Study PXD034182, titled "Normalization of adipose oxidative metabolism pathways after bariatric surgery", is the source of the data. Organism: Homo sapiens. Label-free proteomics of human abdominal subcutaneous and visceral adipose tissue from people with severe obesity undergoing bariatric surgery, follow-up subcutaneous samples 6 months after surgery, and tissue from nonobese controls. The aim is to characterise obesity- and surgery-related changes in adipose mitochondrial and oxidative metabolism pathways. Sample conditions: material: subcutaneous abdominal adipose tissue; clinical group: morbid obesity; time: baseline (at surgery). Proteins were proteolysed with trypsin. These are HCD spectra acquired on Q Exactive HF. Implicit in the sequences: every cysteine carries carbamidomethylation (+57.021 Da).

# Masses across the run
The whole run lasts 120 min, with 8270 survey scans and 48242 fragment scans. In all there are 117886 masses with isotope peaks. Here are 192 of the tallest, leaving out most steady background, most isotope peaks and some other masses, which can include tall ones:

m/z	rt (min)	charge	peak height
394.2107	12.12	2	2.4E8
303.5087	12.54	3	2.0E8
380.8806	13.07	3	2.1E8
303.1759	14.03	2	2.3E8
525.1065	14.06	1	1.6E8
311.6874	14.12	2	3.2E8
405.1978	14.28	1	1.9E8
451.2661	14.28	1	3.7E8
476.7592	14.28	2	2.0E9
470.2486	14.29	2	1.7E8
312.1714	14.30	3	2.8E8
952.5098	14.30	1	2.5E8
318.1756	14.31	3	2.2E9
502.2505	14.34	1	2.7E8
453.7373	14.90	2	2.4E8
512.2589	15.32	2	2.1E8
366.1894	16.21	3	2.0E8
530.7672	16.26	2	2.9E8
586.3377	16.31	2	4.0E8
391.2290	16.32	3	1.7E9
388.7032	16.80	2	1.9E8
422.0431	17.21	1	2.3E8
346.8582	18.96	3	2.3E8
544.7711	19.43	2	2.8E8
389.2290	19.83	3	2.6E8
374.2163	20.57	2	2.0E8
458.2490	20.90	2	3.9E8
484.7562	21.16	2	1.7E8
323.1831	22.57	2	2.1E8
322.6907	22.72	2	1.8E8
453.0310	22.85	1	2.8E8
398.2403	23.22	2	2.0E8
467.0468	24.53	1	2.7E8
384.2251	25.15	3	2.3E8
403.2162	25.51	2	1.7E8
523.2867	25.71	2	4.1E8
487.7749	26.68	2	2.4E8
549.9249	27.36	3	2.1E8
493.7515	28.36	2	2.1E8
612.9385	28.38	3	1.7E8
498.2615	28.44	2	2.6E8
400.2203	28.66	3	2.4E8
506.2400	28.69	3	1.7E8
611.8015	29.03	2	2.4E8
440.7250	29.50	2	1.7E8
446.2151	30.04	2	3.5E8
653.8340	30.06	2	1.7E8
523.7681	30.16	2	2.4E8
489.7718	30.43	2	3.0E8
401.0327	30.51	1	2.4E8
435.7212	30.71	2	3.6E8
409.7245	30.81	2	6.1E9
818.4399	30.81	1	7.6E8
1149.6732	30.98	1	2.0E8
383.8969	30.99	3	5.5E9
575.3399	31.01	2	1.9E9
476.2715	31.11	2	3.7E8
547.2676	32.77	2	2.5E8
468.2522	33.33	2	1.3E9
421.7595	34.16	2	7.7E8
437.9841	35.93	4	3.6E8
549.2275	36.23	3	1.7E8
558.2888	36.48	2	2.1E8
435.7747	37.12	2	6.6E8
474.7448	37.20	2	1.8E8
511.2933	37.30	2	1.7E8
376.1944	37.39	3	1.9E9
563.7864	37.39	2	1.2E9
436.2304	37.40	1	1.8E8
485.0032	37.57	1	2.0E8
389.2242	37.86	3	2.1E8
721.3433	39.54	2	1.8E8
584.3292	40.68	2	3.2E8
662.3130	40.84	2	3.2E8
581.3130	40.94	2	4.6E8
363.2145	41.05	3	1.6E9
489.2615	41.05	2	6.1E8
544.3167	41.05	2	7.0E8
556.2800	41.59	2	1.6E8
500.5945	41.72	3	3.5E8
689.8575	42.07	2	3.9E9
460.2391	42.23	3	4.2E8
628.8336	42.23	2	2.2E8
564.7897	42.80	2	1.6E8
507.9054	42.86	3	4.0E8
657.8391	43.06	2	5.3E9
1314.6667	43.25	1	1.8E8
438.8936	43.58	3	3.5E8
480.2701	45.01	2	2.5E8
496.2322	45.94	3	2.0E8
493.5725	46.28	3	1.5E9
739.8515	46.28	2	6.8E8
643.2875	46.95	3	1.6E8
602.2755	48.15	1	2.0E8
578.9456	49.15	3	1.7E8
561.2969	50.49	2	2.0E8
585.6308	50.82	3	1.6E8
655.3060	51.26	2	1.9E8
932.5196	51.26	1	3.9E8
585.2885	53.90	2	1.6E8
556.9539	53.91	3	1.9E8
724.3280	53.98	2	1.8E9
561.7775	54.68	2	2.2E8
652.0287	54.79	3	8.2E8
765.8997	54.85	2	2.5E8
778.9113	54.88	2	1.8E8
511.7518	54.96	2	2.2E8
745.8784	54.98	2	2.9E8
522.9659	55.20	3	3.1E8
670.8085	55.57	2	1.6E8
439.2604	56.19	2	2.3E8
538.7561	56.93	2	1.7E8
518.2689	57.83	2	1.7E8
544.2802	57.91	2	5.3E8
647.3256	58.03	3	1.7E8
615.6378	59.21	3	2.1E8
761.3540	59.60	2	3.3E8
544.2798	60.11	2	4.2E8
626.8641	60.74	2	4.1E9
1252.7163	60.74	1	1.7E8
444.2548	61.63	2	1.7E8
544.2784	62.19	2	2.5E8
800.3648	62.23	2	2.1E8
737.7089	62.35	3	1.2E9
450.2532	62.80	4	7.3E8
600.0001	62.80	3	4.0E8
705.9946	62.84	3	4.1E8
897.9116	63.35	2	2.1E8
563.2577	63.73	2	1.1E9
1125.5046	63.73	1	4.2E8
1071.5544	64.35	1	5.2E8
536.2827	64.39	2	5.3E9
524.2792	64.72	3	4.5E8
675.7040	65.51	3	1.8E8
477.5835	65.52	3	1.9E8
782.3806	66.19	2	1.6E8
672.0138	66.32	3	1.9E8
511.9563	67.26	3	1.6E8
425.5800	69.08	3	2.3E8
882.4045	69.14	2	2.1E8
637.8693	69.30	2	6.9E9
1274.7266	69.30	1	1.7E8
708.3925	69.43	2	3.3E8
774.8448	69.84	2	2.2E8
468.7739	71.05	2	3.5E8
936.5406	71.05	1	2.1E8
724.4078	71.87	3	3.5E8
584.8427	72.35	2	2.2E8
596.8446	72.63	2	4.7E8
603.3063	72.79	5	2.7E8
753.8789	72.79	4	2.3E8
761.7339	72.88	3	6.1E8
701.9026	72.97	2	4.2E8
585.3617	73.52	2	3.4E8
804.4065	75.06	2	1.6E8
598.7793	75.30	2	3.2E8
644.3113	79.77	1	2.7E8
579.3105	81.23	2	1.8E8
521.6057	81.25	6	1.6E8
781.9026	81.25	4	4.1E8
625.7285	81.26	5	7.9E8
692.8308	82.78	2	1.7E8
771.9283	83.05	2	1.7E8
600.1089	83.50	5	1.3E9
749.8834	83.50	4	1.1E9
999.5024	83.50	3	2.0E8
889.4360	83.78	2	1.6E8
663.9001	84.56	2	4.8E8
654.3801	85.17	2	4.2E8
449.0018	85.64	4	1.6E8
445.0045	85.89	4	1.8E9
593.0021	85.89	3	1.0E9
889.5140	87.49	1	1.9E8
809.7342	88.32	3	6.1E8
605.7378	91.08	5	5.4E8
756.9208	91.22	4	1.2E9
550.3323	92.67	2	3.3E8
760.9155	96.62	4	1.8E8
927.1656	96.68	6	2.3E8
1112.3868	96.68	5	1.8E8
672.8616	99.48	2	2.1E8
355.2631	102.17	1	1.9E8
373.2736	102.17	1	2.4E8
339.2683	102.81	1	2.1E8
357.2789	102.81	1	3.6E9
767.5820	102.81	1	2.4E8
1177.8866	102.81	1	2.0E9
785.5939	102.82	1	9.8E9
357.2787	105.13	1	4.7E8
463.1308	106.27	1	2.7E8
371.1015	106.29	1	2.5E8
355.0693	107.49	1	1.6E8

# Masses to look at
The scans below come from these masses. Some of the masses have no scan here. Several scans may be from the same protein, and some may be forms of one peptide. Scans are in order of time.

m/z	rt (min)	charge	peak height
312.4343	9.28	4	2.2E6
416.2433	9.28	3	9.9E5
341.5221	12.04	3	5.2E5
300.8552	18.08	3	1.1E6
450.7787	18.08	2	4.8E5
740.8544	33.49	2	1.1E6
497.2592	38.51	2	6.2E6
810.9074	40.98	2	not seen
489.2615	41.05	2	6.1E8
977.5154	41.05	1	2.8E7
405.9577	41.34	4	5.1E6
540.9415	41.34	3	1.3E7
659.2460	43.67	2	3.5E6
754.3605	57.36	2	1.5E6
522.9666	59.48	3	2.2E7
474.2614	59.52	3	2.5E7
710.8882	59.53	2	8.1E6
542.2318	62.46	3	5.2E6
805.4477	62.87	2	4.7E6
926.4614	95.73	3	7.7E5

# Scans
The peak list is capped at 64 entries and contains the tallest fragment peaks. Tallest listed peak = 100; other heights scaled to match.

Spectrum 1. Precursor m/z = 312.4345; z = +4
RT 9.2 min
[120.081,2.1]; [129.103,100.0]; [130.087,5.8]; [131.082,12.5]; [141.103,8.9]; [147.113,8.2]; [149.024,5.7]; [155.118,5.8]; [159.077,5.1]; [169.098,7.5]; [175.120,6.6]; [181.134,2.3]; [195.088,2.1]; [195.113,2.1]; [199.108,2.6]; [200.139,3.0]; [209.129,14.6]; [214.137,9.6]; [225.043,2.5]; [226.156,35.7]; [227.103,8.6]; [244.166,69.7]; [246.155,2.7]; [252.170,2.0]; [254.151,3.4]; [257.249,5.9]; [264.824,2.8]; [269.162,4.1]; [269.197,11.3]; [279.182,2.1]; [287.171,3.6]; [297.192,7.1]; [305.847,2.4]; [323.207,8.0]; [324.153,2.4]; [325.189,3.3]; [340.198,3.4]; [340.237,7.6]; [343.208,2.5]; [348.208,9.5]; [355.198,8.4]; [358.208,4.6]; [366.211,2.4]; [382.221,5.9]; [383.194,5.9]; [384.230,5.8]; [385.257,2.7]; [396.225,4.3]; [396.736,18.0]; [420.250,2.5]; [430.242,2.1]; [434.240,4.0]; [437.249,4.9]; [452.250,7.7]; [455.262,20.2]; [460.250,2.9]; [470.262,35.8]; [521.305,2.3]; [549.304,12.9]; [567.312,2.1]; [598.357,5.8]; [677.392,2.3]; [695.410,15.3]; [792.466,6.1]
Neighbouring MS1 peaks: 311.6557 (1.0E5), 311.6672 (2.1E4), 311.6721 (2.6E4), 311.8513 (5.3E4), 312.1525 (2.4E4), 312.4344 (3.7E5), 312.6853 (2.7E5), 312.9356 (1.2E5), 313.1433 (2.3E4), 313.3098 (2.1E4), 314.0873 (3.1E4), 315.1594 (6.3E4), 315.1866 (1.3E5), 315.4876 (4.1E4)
What it could be:
1. GGGLSLLPPPPGGK | 90%
Identified fragments:
y(1)+: 147.113
y(3)++: 131.082
y(4)+: 358.208
y(5)+: 455.262
y(7)++: 325.189
b(7)+: 598.357
b(8)+: 695.410
b(9)+: 792.466
y(1)-H2O+: 129.103
y(1)-NH3+: 130.087
y(4)-H2O+: 340.198

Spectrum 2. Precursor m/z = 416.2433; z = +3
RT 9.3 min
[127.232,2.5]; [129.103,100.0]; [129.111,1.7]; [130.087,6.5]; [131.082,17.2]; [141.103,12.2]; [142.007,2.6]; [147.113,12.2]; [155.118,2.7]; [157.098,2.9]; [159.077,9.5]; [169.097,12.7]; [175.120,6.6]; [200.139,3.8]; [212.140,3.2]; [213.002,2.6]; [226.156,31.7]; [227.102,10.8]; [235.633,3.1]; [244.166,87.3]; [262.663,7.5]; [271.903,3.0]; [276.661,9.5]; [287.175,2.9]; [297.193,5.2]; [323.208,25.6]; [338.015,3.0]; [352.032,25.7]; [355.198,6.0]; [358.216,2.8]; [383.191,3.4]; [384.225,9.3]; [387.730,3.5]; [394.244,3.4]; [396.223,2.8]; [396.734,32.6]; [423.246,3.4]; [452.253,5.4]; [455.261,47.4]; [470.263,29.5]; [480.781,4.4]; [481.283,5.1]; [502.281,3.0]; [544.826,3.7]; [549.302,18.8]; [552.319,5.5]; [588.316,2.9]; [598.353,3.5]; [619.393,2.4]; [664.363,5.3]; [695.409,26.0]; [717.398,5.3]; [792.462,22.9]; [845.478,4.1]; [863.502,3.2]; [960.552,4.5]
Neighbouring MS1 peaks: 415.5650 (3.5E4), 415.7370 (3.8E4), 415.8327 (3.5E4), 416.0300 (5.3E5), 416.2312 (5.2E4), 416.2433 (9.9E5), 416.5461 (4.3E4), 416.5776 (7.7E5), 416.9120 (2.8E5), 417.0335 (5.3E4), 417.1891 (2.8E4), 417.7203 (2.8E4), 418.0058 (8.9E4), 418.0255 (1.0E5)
Same neutral mass as scan 1, in a different charge state and at about the same time. Recurring here: that scan's b(7)+, b(8)+, b(9)+, y(1)+, y(3)++ and y(5)+.
What it could be:
1. GGGLSLLPPPPGGK | 90%
Identified fragments:
y(1)+: 147.113
y(3)++: 131.082
y(5)+: 455.261
y(6)+: 552.319
y(6)++: 276.661
b(7)+: 598.353
b(8)+: 695.409
b(9)+: 792.462
y(1)-H2O+: 129.103
y(1)-NH3+: 130.087

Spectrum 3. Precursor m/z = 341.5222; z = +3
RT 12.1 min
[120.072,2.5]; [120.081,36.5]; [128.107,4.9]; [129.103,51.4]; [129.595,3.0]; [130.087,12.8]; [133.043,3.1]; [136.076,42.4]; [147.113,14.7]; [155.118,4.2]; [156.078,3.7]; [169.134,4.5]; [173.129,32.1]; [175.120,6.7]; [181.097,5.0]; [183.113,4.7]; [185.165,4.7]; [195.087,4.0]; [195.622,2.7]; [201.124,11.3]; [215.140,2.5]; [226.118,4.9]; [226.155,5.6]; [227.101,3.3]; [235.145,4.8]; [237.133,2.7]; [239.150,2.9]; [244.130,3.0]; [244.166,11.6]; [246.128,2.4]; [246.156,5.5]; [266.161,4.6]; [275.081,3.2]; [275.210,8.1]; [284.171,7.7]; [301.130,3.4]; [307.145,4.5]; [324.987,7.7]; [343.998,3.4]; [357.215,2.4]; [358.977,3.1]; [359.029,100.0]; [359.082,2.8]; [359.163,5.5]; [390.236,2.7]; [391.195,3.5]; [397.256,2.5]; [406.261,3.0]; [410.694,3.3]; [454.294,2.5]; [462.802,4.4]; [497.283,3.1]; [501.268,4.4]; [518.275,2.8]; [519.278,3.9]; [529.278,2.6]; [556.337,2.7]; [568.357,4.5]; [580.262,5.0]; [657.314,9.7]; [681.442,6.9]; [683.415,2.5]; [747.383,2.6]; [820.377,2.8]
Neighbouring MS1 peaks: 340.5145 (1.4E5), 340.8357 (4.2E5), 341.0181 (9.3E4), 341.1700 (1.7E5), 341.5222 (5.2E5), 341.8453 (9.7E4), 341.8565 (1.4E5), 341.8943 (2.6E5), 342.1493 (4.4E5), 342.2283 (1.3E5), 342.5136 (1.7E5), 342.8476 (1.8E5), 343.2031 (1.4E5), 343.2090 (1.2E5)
What it could be:
1. FKDLEDKK | 99%
Identified fragments:
y(1)+: 147.113
y(2)+: 275.210
y(3)+: 390.236
y(3)++: 195.622
y(4)+: 519.278
y(6)+: 747.383
b(3)+: 391.195
y(1)-H2O+: 129.103
y(1)-NH3+: 130.087
y(2)-NH3++: 129.595
y(4)-H2O+: 501.268
b(4)-NH3++: 244.130
immonium F: 120.081

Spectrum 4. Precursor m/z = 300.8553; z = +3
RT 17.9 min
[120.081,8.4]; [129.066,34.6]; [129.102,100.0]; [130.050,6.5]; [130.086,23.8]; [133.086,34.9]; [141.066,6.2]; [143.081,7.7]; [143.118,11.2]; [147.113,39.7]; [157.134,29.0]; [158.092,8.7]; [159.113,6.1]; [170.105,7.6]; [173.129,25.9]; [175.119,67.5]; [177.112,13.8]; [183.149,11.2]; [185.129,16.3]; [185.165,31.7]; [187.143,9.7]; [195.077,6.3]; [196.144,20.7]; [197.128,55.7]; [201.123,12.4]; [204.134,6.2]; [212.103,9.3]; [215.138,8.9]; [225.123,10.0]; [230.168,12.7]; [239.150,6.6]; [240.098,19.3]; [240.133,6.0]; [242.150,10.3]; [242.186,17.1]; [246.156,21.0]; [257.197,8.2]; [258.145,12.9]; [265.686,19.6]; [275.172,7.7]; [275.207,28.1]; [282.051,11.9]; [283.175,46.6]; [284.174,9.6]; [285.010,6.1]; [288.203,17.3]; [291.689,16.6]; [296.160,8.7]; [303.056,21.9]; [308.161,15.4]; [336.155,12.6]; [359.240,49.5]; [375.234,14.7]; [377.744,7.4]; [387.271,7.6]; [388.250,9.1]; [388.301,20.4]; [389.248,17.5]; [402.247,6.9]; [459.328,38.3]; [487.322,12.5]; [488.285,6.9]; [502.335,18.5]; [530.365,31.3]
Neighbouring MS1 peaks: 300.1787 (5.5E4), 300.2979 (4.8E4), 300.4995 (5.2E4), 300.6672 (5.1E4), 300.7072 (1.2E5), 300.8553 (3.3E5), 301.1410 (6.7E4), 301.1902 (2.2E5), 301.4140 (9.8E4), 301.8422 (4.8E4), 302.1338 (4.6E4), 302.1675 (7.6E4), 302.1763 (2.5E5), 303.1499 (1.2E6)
What it could be:
1. QIEAKALK | 80%
2. EQLAALKK | 5%
More than one sequence is compatible with the scan.
Identified fragments for the leading candidate:
y(1)+: 147.113
y(4)+: 459.328
y(4)++: 230.168
y(5)+: 530.365
y(5)++: 265.686
b(2)+: 242.150
y(1)-H2O+: 129.102
y(1)-NH3+: 130.086
y(2)-H2O+: 242.186
y(7)-H2O++: 377.744
b(2)-NH3+: 225.123

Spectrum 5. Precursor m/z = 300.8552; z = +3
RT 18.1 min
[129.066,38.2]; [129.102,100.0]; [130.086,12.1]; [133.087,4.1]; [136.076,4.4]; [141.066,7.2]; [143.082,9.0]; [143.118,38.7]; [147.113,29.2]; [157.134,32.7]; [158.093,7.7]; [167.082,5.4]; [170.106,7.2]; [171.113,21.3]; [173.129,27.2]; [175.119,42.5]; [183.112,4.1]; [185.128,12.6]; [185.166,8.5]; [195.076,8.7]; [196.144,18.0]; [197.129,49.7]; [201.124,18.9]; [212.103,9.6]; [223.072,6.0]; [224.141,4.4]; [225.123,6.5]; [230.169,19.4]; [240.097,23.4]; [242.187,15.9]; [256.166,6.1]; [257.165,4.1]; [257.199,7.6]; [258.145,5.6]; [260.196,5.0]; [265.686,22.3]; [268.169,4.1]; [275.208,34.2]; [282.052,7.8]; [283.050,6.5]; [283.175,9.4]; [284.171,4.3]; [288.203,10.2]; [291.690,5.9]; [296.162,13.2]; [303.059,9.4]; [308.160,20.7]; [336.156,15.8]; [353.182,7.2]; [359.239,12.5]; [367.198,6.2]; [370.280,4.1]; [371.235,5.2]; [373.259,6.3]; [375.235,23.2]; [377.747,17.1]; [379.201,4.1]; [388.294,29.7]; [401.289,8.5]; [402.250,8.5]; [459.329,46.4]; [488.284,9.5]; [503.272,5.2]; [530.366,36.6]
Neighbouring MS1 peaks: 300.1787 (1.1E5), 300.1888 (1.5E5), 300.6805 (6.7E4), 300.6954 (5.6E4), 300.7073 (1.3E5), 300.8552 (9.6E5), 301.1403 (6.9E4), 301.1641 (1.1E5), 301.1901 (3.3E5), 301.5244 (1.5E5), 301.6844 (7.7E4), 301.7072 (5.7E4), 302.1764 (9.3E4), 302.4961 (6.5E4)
What it could be:
1. QIEAKALK | 95%
Identified fragments:
y(1)+: 147.113
y(2)+: 260.196
y(4)+: 459.329
y(4)++: 230.169
y(5)+: 530.366
y(5)++: 265.686
y(1)-H2O+: 129.102
y(1)-NH3+: 130.086
y(2)-H2O+: 242.187
y(7)-H2O++: 377.747
b(2)-H2O+: 224.141
b(2)-NH3+: 225.123
b(3)-H2O+: 353.182

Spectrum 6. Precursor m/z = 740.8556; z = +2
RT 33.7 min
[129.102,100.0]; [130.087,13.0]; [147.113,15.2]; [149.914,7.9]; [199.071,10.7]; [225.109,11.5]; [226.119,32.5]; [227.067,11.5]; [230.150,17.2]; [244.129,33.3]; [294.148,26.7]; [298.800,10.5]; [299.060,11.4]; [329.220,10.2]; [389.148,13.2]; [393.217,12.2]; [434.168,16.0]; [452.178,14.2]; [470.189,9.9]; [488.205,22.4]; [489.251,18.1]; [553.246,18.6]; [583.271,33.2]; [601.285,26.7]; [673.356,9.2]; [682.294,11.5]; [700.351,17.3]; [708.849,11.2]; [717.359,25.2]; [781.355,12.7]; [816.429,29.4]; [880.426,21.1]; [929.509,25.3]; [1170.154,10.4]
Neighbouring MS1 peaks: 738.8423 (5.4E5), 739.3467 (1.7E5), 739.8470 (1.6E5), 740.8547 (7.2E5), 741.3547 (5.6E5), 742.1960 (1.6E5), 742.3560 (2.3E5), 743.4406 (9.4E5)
What it could be:
1. EDDKLVVECVM[+15.9949]K | 99%
Identified fragments:
y(1)+: 147.113
y(2)+: 294.148
y(3)+: 393.217
y(4)+: 553.246
y(5)+: 682.294
y(6)+: 781.355
y(7)+: 880.426
b(4)+: 488.205
b(5)+: 601.285
b(6)+: 700.351
y(1)-H2O+: 129.102
y(1)-NH3+: 130.087
y(2)-CH4SO+: 230.150
y(3)-CH4SO+: 329.220
y(4)-CH4SO+: 489.251
y(6)-CH4SO+: 717.359
y(7)-CH4SO+: 816.429
y(8)-CH4SO+: 929.509
b(2)-H2O+: 227.067
b(4)-H2O+: 470.189
b(5)-H2O+: 583.271
int VEC: 389.148

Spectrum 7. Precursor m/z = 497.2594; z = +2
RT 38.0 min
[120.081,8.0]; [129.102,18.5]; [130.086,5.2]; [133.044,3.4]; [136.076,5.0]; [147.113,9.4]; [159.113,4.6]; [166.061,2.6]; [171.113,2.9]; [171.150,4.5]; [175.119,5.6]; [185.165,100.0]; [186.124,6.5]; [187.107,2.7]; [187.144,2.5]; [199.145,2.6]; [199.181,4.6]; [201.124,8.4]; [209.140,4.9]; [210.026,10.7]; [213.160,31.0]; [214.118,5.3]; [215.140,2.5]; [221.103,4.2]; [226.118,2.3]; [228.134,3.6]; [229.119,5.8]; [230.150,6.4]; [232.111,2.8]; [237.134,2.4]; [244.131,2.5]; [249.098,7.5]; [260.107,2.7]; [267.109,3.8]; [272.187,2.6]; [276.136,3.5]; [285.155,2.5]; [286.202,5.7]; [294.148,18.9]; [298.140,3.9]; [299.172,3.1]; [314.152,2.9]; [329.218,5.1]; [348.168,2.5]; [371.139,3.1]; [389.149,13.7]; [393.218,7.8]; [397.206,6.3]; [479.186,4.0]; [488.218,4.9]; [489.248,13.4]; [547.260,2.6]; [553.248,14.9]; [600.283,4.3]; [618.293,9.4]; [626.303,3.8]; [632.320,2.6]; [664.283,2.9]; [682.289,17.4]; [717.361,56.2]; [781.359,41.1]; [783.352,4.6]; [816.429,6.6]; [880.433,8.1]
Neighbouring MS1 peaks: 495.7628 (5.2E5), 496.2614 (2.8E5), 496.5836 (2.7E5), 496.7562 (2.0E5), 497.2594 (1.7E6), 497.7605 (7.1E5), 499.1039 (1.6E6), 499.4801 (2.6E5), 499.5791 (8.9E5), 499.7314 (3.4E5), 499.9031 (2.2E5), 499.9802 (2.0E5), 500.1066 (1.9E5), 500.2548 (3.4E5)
Relative to scan 6, this peptide measures about 487.19 Da lighter. Recurring here: that scan's y(1)+, y(2)+, y(3)+, y(4)+, y(5)+, y(6)+ and y(7)+. Shifted by that mass: that scan's b(6)+ to 213.160 (b(2)+ here).
What it could be:
1. LVVECVM[+15.9949]K | 99%
Identified fragments:
y(1)+: 147.113
y(2)+: 294.148
y(3)+: 393.218
y(4)+: 553.248
y(5)+: 682.289
y(6)+: 781.359
y(7)+: 880.433
b(2)+: 213.160
y(1)-H2O+: 129.102
y(1)-NH3+: 130.086
y(2)-CH4SO+: 230.150
y(2)-H2O+: 276.136
y(3)-CH4SO+: 329.218
y(4)-CH4SO+: 489.248
y(5)-CH4SO+: 618.293
y(5)-H2O+: 664.283
y(6)-CH4SO+: 717.361
y(7)-CH4SO+: 816.429
a(2)+: 185.165
int VV-CO: 171.150
int VV: 199.145
int VE-CO: 201.124
int VE: 229.119
int CV-CO: 232.111
int CV: 260.107
int VEC-H2O: 371.139
int VEC: 389.149
int VVEC: 488.218
immonium C(cam): 133.044

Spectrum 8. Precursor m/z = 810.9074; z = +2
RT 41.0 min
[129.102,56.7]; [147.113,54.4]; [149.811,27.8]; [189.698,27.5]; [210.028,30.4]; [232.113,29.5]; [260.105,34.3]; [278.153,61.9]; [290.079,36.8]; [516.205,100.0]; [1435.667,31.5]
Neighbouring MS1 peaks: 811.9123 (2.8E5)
What it could be:
1. REDDKLVVECVMK | 90%
Identified fragments:
y(1)+: 147.113
y(2)+: 278.153
b(4)+: 516.205
y(1)-H2O+: 129.102
int CV-CO: 232.113
int CV: 260.105
int EC: 290.079

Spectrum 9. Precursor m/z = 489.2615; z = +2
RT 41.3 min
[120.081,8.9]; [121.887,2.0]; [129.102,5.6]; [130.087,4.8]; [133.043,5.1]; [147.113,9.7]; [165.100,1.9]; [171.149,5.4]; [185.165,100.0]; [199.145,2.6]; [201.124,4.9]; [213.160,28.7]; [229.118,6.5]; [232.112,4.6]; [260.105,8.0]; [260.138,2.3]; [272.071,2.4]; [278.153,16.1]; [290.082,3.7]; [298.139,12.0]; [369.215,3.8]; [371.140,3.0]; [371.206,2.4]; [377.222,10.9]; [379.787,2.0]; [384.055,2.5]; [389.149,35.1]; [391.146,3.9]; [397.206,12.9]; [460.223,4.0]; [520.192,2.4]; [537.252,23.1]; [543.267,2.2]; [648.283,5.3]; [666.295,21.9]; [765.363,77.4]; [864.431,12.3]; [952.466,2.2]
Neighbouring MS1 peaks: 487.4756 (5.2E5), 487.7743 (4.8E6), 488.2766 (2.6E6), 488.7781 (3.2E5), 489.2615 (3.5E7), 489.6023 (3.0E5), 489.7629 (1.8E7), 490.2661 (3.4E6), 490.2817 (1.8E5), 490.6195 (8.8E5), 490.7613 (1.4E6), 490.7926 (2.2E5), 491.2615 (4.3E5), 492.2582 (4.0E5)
Against scan 7, this peptide measures about 16.00 Da lighter. The peaks in common include scan 7's b(2)+ and y(1)+. Shifted by that mass: scan 7's y(2)+ to 278.153, y(3)+ to 377.222, y(4)+ to 537.252, y(5)+ to 666.295, y(6)+ to 765.363.
What it could be:
1. LVVECVMK | 99%
Identified fragments:
y(1)+: 147.113
y(2)+: 278.153
y(3)+: 377.222
y(4)+: 537.252
y(5)+: 666.295
y(6)+: 765.363
y(7)+: 864.431
b(2)+: 213.160
y(1)-H2O+: 129.102
y(1)-NH3+: 130.087
y(5)-H2O+: 648.283
a(2)+: 185.165
int VV-CO: 171.149
int VV: 199.145
int VE-CO: 201.124
int VE: 229.118
int CV-CO: 232.112
int CV: 260.105
int EC-H2O: 272.071
int EC: 290.082
int VEC-H2O: 371.140
int VEC: 389.149
int CVM: 391.146
int ECVM: 520.192
immonium C(cam): 133.043

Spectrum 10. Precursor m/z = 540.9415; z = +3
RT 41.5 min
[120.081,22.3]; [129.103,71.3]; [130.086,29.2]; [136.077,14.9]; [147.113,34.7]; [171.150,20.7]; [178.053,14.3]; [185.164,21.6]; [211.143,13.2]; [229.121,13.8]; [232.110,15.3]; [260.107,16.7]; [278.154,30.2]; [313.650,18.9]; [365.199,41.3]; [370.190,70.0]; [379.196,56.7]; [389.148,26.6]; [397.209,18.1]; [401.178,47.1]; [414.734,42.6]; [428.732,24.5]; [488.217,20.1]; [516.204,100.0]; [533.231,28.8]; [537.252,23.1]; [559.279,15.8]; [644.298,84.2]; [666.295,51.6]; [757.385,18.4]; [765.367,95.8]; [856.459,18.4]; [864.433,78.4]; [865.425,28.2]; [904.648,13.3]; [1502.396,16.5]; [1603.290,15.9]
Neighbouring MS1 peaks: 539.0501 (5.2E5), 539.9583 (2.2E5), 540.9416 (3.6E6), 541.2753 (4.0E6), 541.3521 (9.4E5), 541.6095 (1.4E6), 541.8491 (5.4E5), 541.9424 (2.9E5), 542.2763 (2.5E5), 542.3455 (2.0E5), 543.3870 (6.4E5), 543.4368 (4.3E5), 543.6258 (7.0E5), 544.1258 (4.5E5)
Same neutral mass as scan 8, at another charge. Shared peaks include scan 8's b(4)+, y(1)+ and y(2)+.
What it could be:
1. REDDKLVVECVMK | 99%
Identified fragments:
y(1)+: 147.113
y(2)+: 278.154
y(4)+: 537.252
y(5)+: 666.295
y(6)+: 765.367
y(7)+: 864.433
b(3)+: 401.178
b(4)+: 516.204
b(5)+: 644.298
b(6)+: 757.385
b(6)++: 379.196
b(7)+: 856.459
b(7)++: 428.732
y(1)-H2O+: 129.103
y(1)-NH3+: 130.086
b(5)-H2O++: 313.650
b(6)-H2O++: 370.190
int VE: 229.121
int CV-CO: 232.110
int CV: 260.107
int VEC: 389.148
int VVEC: 488.217

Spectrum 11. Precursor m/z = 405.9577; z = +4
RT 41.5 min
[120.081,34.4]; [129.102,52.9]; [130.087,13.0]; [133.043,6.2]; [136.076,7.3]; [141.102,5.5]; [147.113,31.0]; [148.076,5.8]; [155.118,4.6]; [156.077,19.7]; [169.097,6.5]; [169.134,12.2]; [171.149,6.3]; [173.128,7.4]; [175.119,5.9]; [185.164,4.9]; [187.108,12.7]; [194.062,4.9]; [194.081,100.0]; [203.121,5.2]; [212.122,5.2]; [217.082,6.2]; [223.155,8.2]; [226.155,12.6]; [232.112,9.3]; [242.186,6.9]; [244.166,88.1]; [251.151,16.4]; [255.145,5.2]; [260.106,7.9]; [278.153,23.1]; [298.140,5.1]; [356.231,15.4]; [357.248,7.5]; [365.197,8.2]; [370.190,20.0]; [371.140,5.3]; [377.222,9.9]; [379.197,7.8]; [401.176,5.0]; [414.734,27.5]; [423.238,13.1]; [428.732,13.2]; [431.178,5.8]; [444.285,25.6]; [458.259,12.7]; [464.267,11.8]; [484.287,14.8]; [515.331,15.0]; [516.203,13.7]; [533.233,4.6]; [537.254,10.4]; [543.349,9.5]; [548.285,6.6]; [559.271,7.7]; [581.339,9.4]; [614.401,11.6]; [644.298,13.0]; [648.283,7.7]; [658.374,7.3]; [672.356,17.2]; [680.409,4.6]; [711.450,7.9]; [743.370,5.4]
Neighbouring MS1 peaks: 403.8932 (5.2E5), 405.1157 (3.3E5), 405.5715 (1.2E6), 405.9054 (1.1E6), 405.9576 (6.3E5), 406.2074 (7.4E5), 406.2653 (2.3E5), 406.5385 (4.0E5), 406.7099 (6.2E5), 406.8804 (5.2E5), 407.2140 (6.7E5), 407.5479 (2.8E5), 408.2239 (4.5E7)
Same neutral mass as scan 10, in a different charge state and at about the same time. Recurring here: that scan's b(3)+, b(4)+, b(5)+, b(6)++, b(7)++, y(1)+, y(2)+ and y(4)+.
What it could be:
1. REDDKLVVECVMK | 99%
Identified fragments:
y(1)+: 147.113
y(2)+: 278.153
y(3)+: 377.222
y(4)+: 537.254
b(3)+: 401.176
b(4)+: 516.203
b(5)+: 644.298
b(6)++: 379.197
b(7)++: 428.732
y(1)-H2O+: 129.102
y(1)-NH3+: 130.087
y(5)-H2O+: 648.283
b(6)-H2O++: 370.190
immonium C(cam): 133.043
Further peaks fit a co-eluting peptide: LKTDVDVSLPK (3+, m/z 405.57): b(2)+ 242.186, y(2)+ 244.166, y(3)+ 357.248, y(4)+ 444.285, b(4)+ 458.259, y(5)+ 543.349, y(6)+ 658.374, b(6)+ 672.356

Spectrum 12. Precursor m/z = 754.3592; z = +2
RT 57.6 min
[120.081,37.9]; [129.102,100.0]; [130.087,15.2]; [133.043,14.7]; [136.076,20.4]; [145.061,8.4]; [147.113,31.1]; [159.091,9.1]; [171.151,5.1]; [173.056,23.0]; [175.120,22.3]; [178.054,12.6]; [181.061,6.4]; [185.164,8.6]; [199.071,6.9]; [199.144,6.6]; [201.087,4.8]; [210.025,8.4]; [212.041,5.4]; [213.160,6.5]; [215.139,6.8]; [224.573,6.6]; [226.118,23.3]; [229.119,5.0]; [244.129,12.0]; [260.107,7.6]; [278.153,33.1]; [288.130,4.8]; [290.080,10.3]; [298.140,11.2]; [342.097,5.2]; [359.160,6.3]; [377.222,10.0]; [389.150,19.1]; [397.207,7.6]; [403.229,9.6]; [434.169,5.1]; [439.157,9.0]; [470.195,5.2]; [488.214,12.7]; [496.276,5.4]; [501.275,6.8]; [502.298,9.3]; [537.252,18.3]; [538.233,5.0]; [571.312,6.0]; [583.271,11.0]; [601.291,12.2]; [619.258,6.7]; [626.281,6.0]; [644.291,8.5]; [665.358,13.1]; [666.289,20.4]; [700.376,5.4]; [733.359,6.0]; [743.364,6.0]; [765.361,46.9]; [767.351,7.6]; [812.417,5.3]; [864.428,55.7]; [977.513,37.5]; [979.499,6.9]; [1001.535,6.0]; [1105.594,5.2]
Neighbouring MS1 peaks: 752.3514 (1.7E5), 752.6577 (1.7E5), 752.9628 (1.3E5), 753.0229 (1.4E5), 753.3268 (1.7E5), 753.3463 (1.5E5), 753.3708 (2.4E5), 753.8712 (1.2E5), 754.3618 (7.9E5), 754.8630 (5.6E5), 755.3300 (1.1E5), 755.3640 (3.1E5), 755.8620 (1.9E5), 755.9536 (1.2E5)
Compared with scan 11, this peptide measures about 113.10 Da lighter. Shared peaks include that scan's y(1)+, y(2)+, y(3)+ and y(4)+.
What it could be:
1. [+43.0058]-EDDKLVVECVMK | 90%
Identified fragments:
y(1)+: 147.113
y(2)+: 278.153
y(3)+: 377.222
y(4)+: 537.252
y(5)+: 666.289
y(6)+: 765.361
y(7)+: 864.428
y(8)+: 977.513
y(9)+: 1105.594
b(1)+: 173.056
b(5)+: 644.291
b(6)+: 743.364
y(1)-H2O+: 129.102
y(1)-NH3+: 130.087
b(5)-H2O+: 626.281
a(1)+: 145.061
int VEC: 389.150
int VVEC: 488.214
immonium C(cam): 133.043

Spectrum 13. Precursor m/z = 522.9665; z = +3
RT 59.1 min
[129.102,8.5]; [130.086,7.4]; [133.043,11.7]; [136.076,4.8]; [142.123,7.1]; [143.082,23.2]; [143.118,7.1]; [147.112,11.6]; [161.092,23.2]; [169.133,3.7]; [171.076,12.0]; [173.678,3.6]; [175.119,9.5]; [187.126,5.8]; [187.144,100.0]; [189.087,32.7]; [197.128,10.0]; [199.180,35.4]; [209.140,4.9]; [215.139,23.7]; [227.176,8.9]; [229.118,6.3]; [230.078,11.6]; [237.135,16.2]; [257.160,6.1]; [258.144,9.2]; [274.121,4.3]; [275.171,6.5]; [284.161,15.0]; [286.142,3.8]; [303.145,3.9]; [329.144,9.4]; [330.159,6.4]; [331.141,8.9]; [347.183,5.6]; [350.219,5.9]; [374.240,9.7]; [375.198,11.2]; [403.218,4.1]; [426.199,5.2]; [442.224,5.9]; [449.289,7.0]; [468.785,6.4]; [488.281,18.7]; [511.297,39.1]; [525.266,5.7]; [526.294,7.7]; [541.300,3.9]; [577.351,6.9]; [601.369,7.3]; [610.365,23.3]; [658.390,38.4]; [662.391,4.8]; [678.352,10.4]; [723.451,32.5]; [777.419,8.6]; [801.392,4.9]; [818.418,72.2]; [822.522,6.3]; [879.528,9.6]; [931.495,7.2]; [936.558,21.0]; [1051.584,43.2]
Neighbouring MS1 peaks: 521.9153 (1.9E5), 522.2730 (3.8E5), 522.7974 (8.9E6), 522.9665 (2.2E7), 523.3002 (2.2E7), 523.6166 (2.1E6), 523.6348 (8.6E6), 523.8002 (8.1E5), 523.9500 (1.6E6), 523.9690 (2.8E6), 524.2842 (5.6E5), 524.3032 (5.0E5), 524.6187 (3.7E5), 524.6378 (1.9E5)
What it could be:
1. STITLDGGVLVHVQK | 99%
Identified fragments:
y(1)+: 147.112
y(2)+: 275.171
y(3)+: 374.240
y(4)+: 511.297
y(5)+: 610.365
y(6)+: 723.451
y(7)+: 822.522
y(8)+: 879.528
y(9)+: 936.558
y(9)++: 468.785
y(10)+: 1051.584
y(10)++: 526.294
b(2)+: 189.087
b(4)+: 403.218
y(1)-H2O+: 129.102
y(1)-NH3+: 130.086
y(2)-H2O+: 257.160
y(2)-NH3+: 258.144
b(2)-H2O+: 171.076
b(3)-H2O+: 284.161
a(2)+: 161.092
int DGG: 230.078
int DGGV: 329.144
int LVH: 350.219
int VLVH: 449.289

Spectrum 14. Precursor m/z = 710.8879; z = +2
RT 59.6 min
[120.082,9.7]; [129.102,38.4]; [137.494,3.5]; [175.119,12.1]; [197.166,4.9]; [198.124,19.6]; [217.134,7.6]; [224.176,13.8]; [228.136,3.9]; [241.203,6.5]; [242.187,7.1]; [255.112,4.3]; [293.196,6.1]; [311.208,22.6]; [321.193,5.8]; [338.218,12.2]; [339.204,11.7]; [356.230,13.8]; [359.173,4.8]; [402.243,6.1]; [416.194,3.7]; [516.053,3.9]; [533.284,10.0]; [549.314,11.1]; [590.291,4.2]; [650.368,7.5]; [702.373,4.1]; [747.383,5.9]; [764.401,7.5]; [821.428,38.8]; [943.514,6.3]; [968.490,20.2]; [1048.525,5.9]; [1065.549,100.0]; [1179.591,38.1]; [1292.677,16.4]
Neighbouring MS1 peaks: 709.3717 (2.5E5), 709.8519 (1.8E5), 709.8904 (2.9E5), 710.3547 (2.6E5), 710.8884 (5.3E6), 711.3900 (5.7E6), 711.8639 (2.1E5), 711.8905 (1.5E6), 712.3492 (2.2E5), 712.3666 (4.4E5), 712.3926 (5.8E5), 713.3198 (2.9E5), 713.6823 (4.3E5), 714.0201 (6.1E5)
What it could be:
1. KLNPFGNTFLNR | 99%
Identified fragments:
y(1)+: 175.119
y(3)+: 402.243
y(4)+: 549.314
y(5)+: 650.368
y(6)+: 764.401
y(7)+: 821.428
y(8)+: 968.490
y(9)+: 1065.549
y(9)++: 533.284
y(10)+: 1179.591
y(11)+: 1292.677
b(2)+: 242.187
b(3)+: 356.230
y(6)-NH3+: 747.383
y(9)-NH3+: 1048.525
b(2)-H2O+: 224.176
b(3)-H2O+: 338.218
b(3)-NH3+: 339.204
precursor-NH3++: 702.373
int LN: 228.136
int NPF: 359.173
int NPFG: 416.194
immonium F: 120.082

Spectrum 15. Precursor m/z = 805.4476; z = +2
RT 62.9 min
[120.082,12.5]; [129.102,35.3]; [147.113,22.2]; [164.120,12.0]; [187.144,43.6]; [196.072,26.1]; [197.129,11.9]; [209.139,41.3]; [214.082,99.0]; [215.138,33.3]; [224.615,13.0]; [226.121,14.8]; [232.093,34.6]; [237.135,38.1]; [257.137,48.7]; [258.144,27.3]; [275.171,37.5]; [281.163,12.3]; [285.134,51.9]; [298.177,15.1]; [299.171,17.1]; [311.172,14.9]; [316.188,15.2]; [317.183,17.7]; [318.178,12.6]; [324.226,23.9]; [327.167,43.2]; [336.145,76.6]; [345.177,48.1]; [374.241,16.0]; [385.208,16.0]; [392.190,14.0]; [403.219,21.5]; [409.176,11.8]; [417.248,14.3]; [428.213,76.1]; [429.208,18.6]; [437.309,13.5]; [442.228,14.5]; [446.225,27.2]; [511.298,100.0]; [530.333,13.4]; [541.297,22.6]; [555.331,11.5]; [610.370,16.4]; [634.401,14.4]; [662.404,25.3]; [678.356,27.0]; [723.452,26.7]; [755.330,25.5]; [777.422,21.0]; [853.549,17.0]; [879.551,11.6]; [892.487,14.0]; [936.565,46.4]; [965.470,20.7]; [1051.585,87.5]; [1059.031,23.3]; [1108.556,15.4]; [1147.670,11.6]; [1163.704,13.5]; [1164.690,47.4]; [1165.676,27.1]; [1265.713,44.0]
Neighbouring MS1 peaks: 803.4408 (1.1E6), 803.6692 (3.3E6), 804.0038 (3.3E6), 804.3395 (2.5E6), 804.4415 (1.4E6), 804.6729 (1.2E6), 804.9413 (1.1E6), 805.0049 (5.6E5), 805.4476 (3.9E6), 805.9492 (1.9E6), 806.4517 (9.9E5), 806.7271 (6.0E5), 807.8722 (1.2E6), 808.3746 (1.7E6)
Relative to scan 13, this peptide measures about 43.00 Da heavier. Shared peaks include that scan's y(1)+, y(2)+, y(3)+, y(4)+, y(5)+, y(6)+, y(9)+ and y(10)+. Shifted by that mass: scan 13's b(2)+ to 232.093, b(4)+ to 446.225.
What it could be:
1. [+43.0058]-STITLDGGVLVHVQK | 90%
Identified fragments:
y(1)+: 147.113
y(2)+: 275.171
y(3)+: 374.241
y(4)+: 511.298
y(5)+: 610.370
y(6)+: 723.452
y(8)+: 879.551
y(9)+: 936.565
y(10)+: 1051.585
y(12)+: 1265.713
b(2)+: 232.093
b(3)+: 345.177
b(4)+: 446.225
y(1)-H2O+: 129.102
y(2)-NH3+: 258.144
b(2)-H2O+: 214.082
b(3)-H2O+: 327.167
b(4)-H2O+: 428.213
b(5)-H2O+: 541.297
a(3)+: 317.183
int TI-CO: 187.144
int TI-H2O: 197.129
int VH-CO: 209.139
int TI: 215.138
int VH: 237.135
int TIT-H2O: 298.177
int TIT: 316.188

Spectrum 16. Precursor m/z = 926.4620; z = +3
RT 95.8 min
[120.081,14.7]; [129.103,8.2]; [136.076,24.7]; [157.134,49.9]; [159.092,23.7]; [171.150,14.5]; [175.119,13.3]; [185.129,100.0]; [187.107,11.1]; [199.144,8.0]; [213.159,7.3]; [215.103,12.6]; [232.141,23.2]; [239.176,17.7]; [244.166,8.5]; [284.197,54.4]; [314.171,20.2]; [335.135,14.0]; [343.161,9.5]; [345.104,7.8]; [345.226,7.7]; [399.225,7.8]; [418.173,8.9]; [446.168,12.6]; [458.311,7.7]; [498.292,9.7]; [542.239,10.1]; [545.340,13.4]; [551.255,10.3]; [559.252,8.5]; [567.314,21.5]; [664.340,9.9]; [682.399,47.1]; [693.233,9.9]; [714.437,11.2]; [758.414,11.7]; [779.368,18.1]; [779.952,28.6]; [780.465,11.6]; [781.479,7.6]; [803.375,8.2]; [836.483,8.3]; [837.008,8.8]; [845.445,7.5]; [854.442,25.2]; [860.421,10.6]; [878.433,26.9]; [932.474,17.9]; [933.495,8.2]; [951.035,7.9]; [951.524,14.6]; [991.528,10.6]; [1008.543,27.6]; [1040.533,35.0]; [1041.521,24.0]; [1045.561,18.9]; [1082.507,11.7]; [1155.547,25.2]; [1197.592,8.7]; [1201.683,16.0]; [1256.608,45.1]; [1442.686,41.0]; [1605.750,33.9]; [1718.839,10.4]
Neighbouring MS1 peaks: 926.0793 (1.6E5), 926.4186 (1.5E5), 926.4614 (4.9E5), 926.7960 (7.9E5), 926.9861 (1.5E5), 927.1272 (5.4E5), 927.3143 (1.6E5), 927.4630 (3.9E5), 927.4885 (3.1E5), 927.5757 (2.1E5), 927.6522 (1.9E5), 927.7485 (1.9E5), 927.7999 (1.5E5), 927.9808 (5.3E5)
What it could be:
1. ALVVDVQNGYLYWTDWGDHSLIGR | 99%
Identified fragments:
y(1)+: 175.119
y(2)+: 232.141
y(3)+: 345.226
y(4)+: 458.311
y(5)+: 545.340
y(6)+: 682.399
y(8)+: 854.442
y(9)+: 1040.533
y(10)+: 1155.547
y(11)+: 1256.608
y(12)+: 1442.686
y(13)+: 1605.750
y(13)++: 803.375
y(14)+: 1718.839
b(2)+: 185.129
b(3)+: 284.197
b(5)+: 498.292
y(18)-NH3++: 1082.507
a(2)+: 157.134
int VV-CO: 171.150
int VD-CO: 187.107
int VV: 199.144
int LV: 213.159
int VD: 215.103
int VVD: 314.171
int NGY: 335.135
int DVQ: 343.161
immonium Y: 136.076
immonium W: 159.092

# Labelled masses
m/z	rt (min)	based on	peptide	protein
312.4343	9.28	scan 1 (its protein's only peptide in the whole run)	GGGLSLLPPPPGGK	NECAP1 (rests on one peptide)
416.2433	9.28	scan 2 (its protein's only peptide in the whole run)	GGGLSLLPPPPGGK	NECAP1 (rests on one peptide)
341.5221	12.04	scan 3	FKDLEDKK	USP14
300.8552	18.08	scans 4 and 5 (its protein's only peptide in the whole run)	QIEAKALK	AVL9 (rests on one peptide)
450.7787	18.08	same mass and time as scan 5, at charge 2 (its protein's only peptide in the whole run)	QIEAKALK	AVL9 (rests on one peptide)
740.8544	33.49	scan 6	EDDKLVVECVM[+15.9949]K	FABP4
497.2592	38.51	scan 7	LVVECVM[+15.9949]K	FABP4
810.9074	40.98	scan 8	REDDKLVVECVMK	FABP4
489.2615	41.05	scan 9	LVVECVMK	FABP4
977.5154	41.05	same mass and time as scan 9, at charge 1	LVVECVMK	FABP4
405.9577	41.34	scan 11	REDDKLVVECVMK	FABP4
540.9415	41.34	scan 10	REDDKLVVECVMK	FABP4
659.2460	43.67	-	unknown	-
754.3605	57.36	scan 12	[+43.0058]-EDDKLVVECVMK	FABP4
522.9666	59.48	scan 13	STITLDGGVLVHVQK	FABP4
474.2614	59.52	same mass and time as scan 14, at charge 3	KLNPFGNTFLNR	EHD2
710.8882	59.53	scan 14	KLNPFGNTFLNR	EHD2
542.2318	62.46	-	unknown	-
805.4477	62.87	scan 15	[+43.0058]-STITLDGGVLVHVQK	FABP4
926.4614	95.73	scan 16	ALVVDVQNGYLYWTDWGDHSLIGR	LRP1

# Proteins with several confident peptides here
- Scans 6, 7, 8, 9, 10, 11, 12, 13 and 15: 4 peptides of Fatty acid-binding protein, adipocyte (FABP4, P15090). These scans cover residues 83-97 and 109-121 of its 132 residues.